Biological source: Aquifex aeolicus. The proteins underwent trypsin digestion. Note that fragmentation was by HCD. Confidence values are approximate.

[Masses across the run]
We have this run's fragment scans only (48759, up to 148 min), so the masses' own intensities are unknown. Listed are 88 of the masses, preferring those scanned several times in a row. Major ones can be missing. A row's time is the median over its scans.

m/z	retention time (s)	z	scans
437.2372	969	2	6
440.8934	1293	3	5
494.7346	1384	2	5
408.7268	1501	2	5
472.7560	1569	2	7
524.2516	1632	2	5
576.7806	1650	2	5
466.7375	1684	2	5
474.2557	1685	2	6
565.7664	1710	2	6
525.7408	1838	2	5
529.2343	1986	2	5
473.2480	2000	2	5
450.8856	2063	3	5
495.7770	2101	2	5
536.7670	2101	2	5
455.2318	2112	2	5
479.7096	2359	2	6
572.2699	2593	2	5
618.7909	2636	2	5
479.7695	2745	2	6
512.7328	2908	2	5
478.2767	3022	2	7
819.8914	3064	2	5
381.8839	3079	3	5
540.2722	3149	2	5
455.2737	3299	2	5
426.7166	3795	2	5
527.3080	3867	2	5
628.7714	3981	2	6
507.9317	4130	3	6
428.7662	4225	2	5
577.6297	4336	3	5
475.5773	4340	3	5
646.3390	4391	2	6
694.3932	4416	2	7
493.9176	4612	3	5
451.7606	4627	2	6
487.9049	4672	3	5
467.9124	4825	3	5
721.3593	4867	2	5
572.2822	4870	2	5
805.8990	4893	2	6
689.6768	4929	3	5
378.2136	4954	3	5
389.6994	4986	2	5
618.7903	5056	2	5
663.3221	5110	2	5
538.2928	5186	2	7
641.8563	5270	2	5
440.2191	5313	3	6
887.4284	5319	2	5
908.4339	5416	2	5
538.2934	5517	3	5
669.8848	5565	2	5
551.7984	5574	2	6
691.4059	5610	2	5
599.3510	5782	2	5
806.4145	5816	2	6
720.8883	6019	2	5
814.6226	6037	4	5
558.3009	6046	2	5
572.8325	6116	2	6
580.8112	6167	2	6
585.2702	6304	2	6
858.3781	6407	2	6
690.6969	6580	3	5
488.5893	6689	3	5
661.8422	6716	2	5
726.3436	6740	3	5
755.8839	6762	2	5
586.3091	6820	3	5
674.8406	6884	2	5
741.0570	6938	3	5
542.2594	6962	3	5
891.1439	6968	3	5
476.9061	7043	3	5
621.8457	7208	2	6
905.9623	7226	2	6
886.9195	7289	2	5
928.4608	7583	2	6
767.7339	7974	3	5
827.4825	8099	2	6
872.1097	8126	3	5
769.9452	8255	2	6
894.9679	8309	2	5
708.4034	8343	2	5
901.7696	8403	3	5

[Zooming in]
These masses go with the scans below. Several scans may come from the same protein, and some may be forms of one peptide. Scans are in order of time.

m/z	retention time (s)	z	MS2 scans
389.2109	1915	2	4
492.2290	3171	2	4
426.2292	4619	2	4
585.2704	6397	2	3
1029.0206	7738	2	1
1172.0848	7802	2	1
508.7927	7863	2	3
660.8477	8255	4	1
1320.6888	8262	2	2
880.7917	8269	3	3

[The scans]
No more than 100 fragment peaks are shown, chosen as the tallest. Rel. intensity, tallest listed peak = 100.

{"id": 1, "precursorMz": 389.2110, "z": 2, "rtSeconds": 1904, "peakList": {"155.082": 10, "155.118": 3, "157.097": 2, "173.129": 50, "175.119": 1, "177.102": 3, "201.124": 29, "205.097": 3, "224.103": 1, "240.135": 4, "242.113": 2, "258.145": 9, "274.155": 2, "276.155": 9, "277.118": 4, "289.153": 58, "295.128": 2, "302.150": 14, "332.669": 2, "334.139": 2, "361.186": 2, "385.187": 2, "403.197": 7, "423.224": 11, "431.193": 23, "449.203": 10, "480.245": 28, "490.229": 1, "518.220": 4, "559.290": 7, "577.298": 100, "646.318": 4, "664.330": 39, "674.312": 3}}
Peptide call: ISPGFEK
Est. probability: 99%
From: Ferredoxin oxidoreductase beta subunit (forB2, O67230)
Ion assignments: 155.08 int PG, 173.13 a2, 177.10 int GF-CO, 201.12 b2, 205.10 int GF, 224.10 int SPG-H2O, 242.11 int SPG, 258.15 y2-H2O, 276.16 y2, 277.12 int FE, 289.15 y5++, 302.15 int PGF, 332.67 y6++, 334.14 int GFE, 423.22 y3, 431.19 int PGFE, 480.25 y4, 559.29 y5-H2O, 577.30 y5, 646.32 y6-H2O, 664.33 y6

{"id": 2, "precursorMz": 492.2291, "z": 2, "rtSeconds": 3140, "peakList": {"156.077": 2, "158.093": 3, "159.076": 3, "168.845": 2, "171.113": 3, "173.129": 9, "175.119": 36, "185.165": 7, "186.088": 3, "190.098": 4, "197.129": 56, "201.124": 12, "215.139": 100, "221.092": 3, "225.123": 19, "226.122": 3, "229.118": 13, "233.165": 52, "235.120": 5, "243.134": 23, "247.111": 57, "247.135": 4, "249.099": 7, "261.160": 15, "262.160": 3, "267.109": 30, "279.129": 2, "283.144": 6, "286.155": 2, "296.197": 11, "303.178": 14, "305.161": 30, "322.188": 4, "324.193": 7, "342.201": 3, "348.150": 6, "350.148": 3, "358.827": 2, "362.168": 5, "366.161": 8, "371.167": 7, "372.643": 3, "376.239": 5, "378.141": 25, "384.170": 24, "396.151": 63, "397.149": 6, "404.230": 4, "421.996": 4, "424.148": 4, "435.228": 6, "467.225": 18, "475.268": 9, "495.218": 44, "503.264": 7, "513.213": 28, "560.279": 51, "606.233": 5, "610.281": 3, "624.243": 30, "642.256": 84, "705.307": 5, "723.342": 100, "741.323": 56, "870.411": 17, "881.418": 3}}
Peptide call: ELVEEHPM
Est. probability: 99%
From: Ferredoxin oxidoreductase beta subunit (forB2, O67230)
Ion assignments: 215.14 a2, 225.12 b2-H2O, 243.13 b2, 247.11 y2, 324.19 b3-H2O, 342.20 b3, 366.16 y3-H2O, 371.17 y6++, 378.14 int EEH-H2O, 384.17 y3, 396.15 int EEH, 495.22 int VEEH, 513.21 y4, 624.24 y5-H2O, 642.26 y5, 741.32 y6

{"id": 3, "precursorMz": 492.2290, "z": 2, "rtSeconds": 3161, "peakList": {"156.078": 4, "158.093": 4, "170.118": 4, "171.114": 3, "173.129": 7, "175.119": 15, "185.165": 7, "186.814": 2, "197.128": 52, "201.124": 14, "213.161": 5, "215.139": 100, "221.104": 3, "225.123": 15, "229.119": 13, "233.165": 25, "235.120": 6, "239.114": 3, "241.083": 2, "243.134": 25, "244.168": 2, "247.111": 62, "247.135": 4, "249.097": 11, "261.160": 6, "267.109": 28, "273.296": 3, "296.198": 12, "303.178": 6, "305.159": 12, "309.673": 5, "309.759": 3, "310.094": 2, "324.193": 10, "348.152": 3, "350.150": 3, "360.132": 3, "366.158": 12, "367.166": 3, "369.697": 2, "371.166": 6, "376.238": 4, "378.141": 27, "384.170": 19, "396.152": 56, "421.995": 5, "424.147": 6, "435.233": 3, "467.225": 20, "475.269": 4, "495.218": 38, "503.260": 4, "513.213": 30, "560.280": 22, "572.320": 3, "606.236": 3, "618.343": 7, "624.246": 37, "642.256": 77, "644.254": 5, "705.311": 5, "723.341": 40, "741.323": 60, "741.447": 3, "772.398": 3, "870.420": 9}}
Same precursor as scan 2 and at about the same time. Shared peaks include scan 2's b2, y2, y3, y4, y5, y6 and y6++.
Peptide call: ELVEEHPM
Est. probability: 99%
From: Ferredoxin oxidoreductase beta subunit (forB2, O67230)
Ion assignments: 185.17 int LV-CO, 201.12 int VE-CO, 213.16 int LV, 215.14 a2, 225.12 b2-H2O, 229.12 int VE, 235.12 int HP, 239.11 int EH-CO, 243.13 b2, 247.11 y2, 249.10 int EH-H2O, 267.11 int EH, 324.19 b3-H2O, 366.16 y3-H2O, 371.17 y6++, 378.14 int EEH-H2O, 384.17 y3, 396.15 int EEH, 495.22 int VEEH, 513.21 y4, 624.25 y5-H2O, 642.26 y5, 741.32 y6

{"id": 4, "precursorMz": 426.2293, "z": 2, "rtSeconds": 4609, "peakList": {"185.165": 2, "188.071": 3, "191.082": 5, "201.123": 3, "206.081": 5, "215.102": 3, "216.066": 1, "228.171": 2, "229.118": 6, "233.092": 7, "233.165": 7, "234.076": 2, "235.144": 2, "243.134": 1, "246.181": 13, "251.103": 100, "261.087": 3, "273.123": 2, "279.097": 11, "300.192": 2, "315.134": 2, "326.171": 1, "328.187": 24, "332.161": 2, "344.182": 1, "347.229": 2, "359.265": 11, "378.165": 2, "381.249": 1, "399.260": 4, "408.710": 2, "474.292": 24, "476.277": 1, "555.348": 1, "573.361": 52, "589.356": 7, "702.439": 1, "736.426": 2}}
Peptide call: DYVDLVK
Est. probability: 99%
From: Ferredoxin oxidoreductase beta subunit (forB2, O67230)
Ion assignments: 201.12 int DL-CO, 215.10 int VD, 228.17 y2-H2O, 229.12 int DL, 246.18 y2, 251.10 a2, 261.09 b2-H2O, 279.10 b2, 328.19 int VDL, 359.27 y3, 378.17 b3, 474.29 y4, 555.35 y5-H2O, 573.36 y5, 736.43 y6

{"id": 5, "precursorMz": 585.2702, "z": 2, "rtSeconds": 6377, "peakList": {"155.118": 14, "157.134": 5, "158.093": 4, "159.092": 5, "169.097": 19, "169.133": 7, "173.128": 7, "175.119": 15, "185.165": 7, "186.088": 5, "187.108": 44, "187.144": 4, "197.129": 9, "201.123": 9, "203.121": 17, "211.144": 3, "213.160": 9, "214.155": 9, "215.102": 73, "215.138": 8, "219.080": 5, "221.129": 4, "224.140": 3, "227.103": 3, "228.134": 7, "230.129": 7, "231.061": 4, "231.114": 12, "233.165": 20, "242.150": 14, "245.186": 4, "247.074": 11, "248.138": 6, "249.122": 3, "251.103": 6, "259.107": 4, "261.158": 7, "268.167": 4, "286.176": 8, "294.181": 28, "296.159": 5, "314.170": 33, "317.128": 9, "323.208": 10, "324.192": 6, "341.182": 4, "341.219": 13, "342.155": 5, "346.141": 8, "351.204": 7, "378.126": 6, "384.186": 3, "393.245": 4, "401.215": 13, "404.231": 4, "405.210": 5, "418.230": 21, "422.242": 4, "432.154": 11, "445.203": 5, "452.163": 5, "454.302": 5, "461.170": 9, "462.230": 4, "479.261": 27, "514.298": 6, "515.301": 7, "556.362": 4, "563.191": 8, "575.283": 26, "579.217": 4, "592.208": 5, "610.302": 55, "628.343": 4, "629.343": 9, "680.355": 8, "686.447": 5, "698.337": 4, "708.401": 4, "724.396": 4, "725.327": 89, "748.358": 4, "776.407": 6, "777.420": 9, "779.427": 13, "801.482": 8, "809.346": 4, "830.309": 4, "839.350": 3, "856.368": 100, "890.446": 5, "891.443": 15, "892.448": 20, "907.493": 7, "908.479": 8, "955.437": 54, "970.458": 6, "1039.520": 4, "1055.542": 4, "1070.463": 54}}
Peptide call: VDVMDMGQFK
Est. probability: 99%
From: Ferredoxin oxidoreductase beta subunit (forB2, O67230)
Ion assignments: 158.09 int GQ-CO, 186.09 int GQ, 187.11 a2, 203.12 int VM-CO, 215.10 b2, 219.08 int MD-CO, 231.11 int VM, 247.07 int MD, 286.18 a3, 294.18 y2, 296.16 b3-H2O, 314.17 b3, 317.13 int MGQ, 346.14 int DVM, 404.23 y3-H2O, 405.21 y3-NH3, 422.24 y3, 432.15 int DMGQ, 461.17 int DVMD, 462.23 y4-NH3, 479.26 y4, 610.30 y5, 725.33 y6, 839.35 y7-NH3, 856.37 y7, 955.44 y8, 1070.46 y9

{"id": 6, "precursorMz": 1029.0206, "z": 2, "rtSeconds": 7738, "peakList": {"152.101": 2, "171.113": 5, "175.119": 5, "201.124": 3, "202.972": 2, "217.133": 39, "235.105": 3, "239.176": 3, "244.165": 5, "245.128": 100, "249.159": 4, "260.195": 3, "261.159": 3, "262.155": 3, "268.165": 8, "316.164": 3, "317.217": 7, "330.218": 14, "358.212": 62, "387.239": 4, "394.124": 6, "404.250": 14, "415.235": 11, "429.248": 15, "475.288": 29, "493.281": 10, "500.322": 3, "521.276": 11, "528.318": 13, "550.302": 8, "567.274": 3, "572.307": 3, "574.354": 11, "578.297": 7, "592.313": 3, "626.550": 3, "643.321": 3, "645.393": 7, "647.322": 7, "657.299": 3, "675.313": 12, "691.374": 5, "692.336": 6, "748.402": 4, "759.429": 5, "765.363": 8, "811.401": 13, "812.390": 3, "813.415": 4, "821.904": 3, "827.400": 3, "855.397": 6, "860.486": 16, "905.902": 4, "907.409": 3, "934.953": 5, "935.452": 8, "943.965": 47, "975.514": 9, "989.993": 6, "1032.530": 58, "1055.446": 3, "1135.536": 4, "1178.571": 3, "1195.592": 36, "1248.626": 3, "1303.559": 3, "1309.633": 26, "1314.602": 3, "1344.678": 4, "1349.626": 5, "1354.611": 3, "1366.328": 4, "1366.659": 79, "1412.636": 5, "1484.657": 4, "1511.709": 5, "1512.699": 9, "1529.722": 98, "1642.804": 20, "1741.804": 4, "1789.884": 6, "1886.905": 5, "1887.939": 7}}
Peptide call: AVPFIYGNYGDTNAVASGLK
Est. probability: 99%
From: Ferredoxin oxidoreductase beta subunit (forB2, O67230)
Ion assignments: 171.11 b2, 217.13 int PF-CO, 245.13 int PF, 260.20 y2, 261.16 int FI, 268.17 b3, 317.22 y3, 358.21 int PFI, 387.24 a4, 404.25 y4, 415.24 b4, 475.29 y5, 500.32 a5, 521.28 int PFIY, 528.32 b5, 574.35 y6, 578.30 int PFIYG, 645.39 y7, 675.31 y14-NH3++, 691.37 b6, 692.34 int PFIYGN, 748.40 b7, 759.43 y8, 765.36 y15++, 821.90 y16++, 860.49 y9, 934.95 y18-H2O++, 935.45 y18-NH3++, 943.97 y18++, 975.51 y10, 1032.53 y11, 1178.57 y12-NH3, 1195.59 y12, 1309.63 y13, 1349.63 y14-NH3, 1366.66 y14, 1412.64 b13, 1511.71 y15-H2O, 1512.70 y15-NH3, 1529.72 y15, 1642.80 y16, 1789.88 y17, 1886.91 y18

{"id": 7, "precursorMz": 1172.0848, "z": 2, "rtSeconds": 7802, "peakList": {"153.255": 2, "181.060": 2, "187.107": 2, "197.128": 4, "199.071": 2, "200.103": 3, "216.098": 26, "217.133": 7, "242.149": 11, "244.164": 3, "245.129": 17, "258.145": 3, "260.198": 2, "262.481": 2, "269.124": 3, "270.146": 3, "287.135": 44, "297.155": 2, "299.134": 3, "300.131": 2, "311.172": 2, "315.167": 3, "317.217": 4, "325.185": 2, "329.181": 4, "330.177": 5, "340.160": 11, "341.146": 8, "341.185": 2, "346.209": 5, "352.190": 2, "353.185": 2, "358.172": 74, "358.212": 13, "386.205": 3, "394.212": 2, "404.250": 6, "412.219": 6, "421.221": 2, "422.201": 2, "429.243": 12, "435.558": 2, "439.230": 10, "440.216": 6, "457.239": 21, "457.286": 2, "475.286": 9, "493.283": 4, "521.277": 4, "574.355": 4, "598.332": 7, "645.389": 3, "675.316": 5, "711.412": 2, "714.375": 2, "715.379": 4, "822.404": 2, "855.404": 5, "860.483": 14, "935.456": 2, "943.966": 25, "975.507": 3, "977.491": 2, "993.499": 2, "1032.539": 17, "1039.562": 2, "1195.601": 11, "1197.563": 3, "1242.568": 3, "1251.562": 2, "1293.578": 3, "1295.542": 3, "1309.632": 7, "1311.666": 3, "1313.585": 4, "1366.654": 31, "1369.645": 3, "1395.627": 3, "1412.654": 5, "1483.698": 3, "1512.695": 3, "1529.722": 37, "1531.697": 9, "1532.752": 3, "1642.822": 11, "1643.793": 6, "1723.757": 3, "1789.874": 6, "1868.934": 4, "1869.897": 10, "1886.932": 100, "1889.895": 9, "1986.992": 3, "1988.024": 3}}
Compared with scan 6, the neutral mass is about 286.13 Da heavier. Shared peaks include that scan's y12, y13, y14, y15, y16, y17, y18 and y18++. Moved by the same mass: scan 6's b2 to 457.24 (b5 here).
Peptide call: SQAAVPFIYGNYGDTNAVASGLK
Est. probability: 99%
From: Ferredoxin oxidoreductase beta subunit (forB2, O67230)
Ion assignments: 197.13 int VP, 199.07 b2-NH3, 200.10 int QA, 216.10 b2, 217.13 int PF-CO, 242.15 int AAV, 245.13 int PF, 258.15 int VAS, 260.20 y2, 269.12 b3-H2O, 287.14 b3, 315.17 int VASG, 317.22 y3, 329.18 int AVAS, 330.18 a4, 340.16 b4-H2O, 341.15 b4-NH3, 358.17 b4, 358.21 int PFI, 386.21 int TNAV, 404.25 y4, 429.24 a5, 439.23 b5-H2O, 440.22 b5-NH3, 457.24 b5, 475.29 y5, 521.28 int PFIY, 574.36 y6, 645.39 y7, 675.32 y14-NH3++, 860.48 y9, 935.46 y18-NH3++, 943.97 y18++, 975.51 y10, 993.50 y19++, 1032.54 y11, 1195.60 y12, 1309.63 y13, 1366.65 y14, 1483.70 b14, 1512.70 y15-NH3, 1529.72 y15, 1642.82 y16, 1789.87 y17, 1868.93 y18-H2O, 1869.90 y18-NH3, 1886.93 y18

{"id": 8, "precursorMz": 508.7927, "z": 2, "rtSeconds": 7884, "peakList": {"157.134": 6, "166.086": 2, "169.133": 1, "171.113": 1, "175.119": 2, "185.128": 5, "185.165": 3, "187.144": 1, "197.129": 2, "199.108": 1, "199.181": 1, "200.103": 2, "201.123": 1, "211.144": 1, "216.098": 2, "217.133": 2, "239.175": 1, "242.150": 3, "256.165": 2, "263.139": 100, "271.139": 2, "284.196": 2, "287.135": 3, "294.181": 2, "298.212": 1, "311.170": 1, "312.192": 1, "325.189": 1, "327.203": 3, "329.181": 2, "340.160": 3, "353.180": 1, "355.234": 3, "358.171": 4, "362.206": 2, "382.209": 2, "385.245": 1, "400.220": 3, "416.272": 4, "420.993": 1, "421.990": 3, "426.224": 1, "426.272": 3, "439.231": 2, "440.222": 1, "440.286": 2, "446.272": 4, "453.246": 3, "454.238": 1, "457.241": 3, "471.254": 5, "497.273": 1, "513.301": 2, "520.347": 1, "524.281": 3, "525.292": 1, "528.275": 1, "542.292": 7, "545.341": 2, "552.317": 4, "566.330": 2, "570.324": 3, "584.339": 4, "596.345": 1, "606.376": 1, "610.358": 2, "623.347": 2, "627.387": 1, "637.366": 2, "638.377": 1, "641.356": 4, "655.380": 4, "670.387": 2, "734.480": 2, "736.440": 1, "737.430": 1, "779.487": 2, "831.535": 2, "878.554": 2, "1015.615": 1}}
Peptide call: LALSQAAVPF
Est. probability: 99%
From: Ferredoxin oxidoreductase beta subunit (forB2, O67230)
Ion assignments: 157.13 a2, 166.09 y1, 169.13 int VP-CO, 171.11 int AV, 185.13 b2, 197.13 int VP, 200.10 int QA, 201.12 int LS, 216.10 int SQ, 242.15 int AAV, 263.14 y2, 271.14 int QAA, 287.14 int SQA, 298.21 b3, 311.17 int LSQ-H2O, 329.18 int LSQ, 358.17 int SQAA, 362.21 y3, 385.25 b4, 400.22 int ALSQ, 513.30 b5, 566.33 b6-H2O, 584.34 b6, 637.37 b7-H2O, 655.38 b7, 736.44 b8-H2O

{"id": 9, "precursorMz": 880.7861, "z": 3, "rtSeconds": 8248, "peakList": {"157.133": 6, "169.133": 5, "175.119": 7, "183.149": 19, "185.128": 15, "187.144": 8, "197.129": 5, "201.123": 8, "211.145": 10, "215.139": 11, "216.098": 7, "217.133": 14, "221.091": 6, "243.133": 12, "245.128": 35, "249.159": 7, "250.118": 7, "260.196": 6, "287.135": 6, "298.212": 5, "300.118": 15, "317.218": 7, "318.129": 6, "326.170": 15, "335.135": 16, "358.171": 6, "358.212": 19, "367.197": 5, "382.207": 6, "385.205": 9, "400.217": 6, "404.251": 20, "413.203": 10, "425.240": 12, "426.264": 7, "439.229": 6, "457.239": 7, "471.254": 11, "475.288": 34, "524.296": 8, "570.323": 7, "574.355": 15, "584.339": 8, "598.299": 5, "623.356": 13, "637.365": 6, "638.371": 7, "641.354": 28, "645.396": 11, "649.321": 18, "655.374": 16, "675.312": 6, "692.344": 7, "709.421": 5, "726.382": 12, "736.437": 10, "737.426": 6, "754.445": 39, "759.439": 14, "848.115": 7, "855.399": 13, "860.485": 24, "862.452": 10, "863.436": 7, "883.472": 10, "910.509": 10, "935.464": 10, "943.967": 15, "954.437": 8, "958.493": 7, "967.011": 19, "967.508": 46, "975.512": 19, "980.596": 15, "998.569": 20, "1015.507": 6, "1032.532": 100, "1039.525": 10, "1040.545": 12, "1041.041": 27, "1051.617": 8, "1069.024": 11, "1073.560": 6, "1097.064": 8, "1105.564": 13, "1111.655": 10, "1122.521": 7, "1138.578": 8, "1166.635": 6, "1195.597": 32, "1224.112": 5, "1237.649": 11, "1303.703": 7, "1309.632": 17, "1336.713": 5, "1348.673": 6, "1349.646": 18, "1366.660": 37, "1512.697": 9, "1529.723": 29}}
Against scan 7, the neutral mass is about 297.18 Da heavier. Recurring here: that scan's y9, y10, y11, y12, y13, y14, y15 and y18++.
Peptide call: LALSQAAVPFIYGNYGDTNAVASGLK
Est. probability: 90%
From: Ferredoxin oxidoreductase beta subunit (forB2, O67230)
Ion assignments: 157.13 a2, 169.13 int VP-CO, 185.13 b2, 197.13 int VP, 201.12 int LS, 216.10 int SQ, 217.13 int PF-CO, 221.09 int YG, 245.13 int PF, 260.20 y2, 287.14 int SQA, 298.21 b3, 317.22 y3, 335.14 int YGN, 358.17 int SQAA, 358.21 int PFI, 400.22 int ALSQ, 404.25 y4, 475.29 y5, 574.36 y6, 584.34 b6, 598.30 y12++, 637.37 b7-H2O, 645.40 y7, 655.37 b7, 675.31 y14-NH3++, 692.34 int PFIYGN, 736.44 b8-H2O, 737.43 b8-NH3, 754.45 b8, 759.44 y8, 860.49 y9, 935.46 y18-NH3++, 943.97 y18++, 958.49 y10-NH3, 975.51 y10, 998.57 b10, 1015.51 y11-NH3, 1032.53 y11, 1111.66 b11, 1195.60 y12, 1309.63 y13, 1349.65 y14-NH3, 1366.66 y14, 1512.70 y15-NH3, 1529.72 y15

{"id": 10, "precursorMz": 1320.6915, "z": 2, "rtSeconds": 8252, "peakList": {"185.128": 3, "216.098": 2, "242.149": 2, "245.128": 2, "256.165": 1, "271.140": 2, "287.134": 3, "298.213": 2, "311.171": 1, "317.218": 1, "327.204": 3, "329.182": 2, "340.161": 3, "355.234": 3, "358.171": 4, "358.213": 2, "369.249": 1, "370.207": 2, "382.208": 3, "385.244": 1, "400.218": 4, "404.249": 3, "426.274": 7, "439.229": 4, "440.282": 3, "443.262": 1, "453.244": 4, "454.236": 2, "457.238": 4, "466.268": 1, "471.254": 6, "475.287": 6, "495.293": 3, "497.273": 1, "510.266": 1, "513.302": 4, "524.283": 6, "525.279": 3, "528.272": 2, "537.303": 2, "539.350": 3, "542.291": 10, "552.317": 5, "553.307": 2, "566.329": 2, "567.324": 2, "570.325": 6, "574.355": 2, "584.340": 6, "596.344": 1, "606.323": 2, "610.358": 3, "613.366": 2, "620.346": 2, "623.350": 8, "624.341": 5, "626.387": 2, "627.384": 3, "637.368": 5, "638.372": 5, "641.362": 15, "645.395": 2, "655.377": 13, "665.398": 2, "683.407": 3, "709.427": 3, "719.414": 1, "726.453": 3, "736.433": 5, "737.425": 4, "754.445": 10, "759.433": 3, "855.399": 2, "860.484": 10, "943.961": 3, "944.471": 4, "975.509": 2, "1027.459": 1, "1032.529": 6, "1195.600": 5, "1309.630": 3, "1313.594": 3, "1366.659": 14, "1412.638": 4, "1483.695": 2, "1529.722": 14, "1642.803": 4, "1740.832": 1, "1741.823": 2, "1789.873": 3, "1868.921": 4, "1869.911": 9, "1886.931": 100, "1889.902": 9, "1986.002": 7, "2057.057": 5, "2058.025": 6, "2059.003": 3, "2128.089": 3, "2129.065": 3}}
The same neutral mass as scan 9, at another charge and at about the same time. The peaks in common include scan 9's y9, y10, y11, y12, y13, y14, y15 and y18++.
Peptide call: LALSQAAVPFIYGNYGDTNAVASGLK
Est. probability: 99%
From: Ferredoxin oxidoreductase beta subunit (forB2, O67230)
Ion assignments: 185.13 b2, 216.10 int SQ, 242.15 int AAV, 245.13 int PF, 271.14 int QAA, 287.13 int SQA, 298.21 b3, 311.17 int LSQ-H2O, 317.22 y3, 329.18 int LSQ, 358.17 int SQAA, 358.21 int PFI, 370.21 int QAAV, 385.24 b4, 400.22 int ALSQ, 404.25 y4, 475.29 y5, 495.29 b5-H2O, 513.30 b5, 566.33 b6-H2O, 574.36 y6, 584.34 b6, 627.38 y7-H2O, 637.37 b7-H2O, 645.40 y7, 655.38 b7, 726.45 a8, 736.43 b8-H2O, 737.43 b8-NH3, 754.45 b8, 759.43 y8, 860.48 y9, 943.96 y18++, 944.47 y18++ iso1, 975.51 y10, 1032.53 y11, 1195.60 y12, 1309.63 y13, 1366.66 y14, 1529.72 y15, 1642.80 y16, 1789.87 y17, 1868.92 y18-H2O, 1869.91 y18-NH3, 1886.93 y18, 1986.00 y19, 2128.09 y21

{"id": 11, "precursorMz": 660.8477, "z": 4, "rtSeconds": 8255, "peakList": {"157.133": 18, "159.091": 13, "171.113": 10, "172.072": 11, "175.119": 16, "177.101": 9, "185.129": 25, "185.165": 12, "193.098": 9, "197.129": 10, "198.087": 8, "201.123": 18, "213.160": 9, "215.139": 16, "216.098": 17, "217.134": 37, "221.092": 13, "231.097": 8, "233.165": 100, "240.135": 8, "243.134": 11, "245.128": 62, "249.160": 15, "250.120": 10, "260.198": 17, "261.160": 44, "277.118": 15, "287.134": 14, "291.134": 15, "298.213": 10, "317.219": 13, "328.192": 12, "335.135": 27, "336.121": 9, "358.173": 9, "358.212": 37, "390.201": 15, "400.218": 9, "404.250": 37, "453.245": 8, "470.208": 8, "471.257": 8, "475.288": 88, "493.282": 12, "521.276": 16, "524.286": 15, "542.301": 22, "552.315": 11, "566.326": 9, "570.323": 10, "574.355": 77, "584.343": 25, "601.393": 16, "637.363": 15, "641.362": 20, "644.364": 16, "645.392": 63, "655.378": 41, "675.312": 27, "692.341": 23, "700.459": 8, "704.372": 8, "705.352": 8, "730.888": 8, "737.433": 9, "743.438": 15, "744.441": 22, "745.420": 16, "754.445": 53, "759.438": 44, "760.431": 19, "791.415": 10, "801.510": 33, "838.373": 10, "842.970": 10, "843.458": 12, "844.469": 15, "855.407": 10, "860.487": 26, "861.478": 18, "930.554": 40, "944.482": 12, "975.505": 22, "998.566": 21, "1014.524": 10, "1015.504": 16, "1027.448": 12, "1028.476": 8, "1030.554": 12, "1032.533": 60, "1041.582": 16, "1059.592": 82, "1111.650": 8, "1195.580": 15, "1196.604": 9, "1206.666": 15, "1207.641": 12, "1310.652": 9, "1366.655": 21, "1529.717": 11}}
Same neutral mass as scan 10, at another charge and at about the same time. The peaks in common include that scan's y7, y8, y9, y10, y11, y12, y14 and y15.
Peptide call: LALSQAAVPFIYGNYGDTNAVASGLK
Est. probability: 99%
From: Ferredoxin oxidoreductase beta subunit (forB2, O67230)
Ion assignments: 157.13 a2, 185.13 b2, 198.09 int ASG-H2O, 216.10 int ASG, 260.20 y2, 287.13 int SQA, 298.21 b3, 317.22 y3, 335.14 int YGN, 336.12 int YGD, 358.17 int SQAA, 358.21 int PFI, 400.22 int ALSQ, 404.25 y4, 475.29 y5, 521.28 int PFIY, 566.33 b6-H2O, 574.36 y6, 584.34 b6, 637.36 b7-H2O, 645.39 y7, 655.38 b7, 675.31 y14-NH3++, 692.34 int PFIYGN, 754.45 b8, 759.44 y8, 843.46 y9-NH3, 860.49 y9, 975.51 y10, 998.57 b10, 1014.52 y11-H2O, 1015.50 y11-NH3, 1032.53 y11, 1111.65 b11, 1195.58 y12, 1366.66 y14, 1529.72 y15
Probably mixed in: LFEETVDLLLK/2 at m/z 660.38, with 261.16 b2, 390.20 b3, 601.39 y5, 700.46 y6, 801.51 y7, 930.55 y8, 1059.59 y9, 1206.67 y10

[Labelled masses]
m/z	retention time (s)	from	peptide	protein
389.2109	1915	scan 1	ISPGFEK	forB2
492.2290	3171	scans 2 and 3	ELVEEHPM	forB2
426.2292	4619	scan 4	DYVDLVK	forB2
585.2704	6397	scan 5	VDVMDMGQFK	forB2
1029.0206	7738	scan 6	AVPFIYGNYGDTNAVASGLK	forB2
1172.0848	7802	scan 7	SQAAVPFIYGNYGDTNAVASGLK	forB2
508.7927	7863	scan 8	LALSQAAVPF	forB2
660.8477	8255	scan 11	LALSQAAVPFIYGNYGDTNAVASGLK	forB2
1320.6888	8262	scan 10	LALSQAAVPFIYGNYGDTNAVASGLK	forB2
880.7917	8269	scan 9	LALSQAAVPFIYGNYGDTNAVASGLK	forB2

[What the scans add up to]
- Scans 1, 2, 3, 4, 5, 6, 7, 8, 9, 10 and 11: 8 peptides of Ferredoxin oxidoreductase beta subunit (forB2, O67230). These scans cover residues 8-14, 19-25, 33-50 and 84-109 of its 289 residues.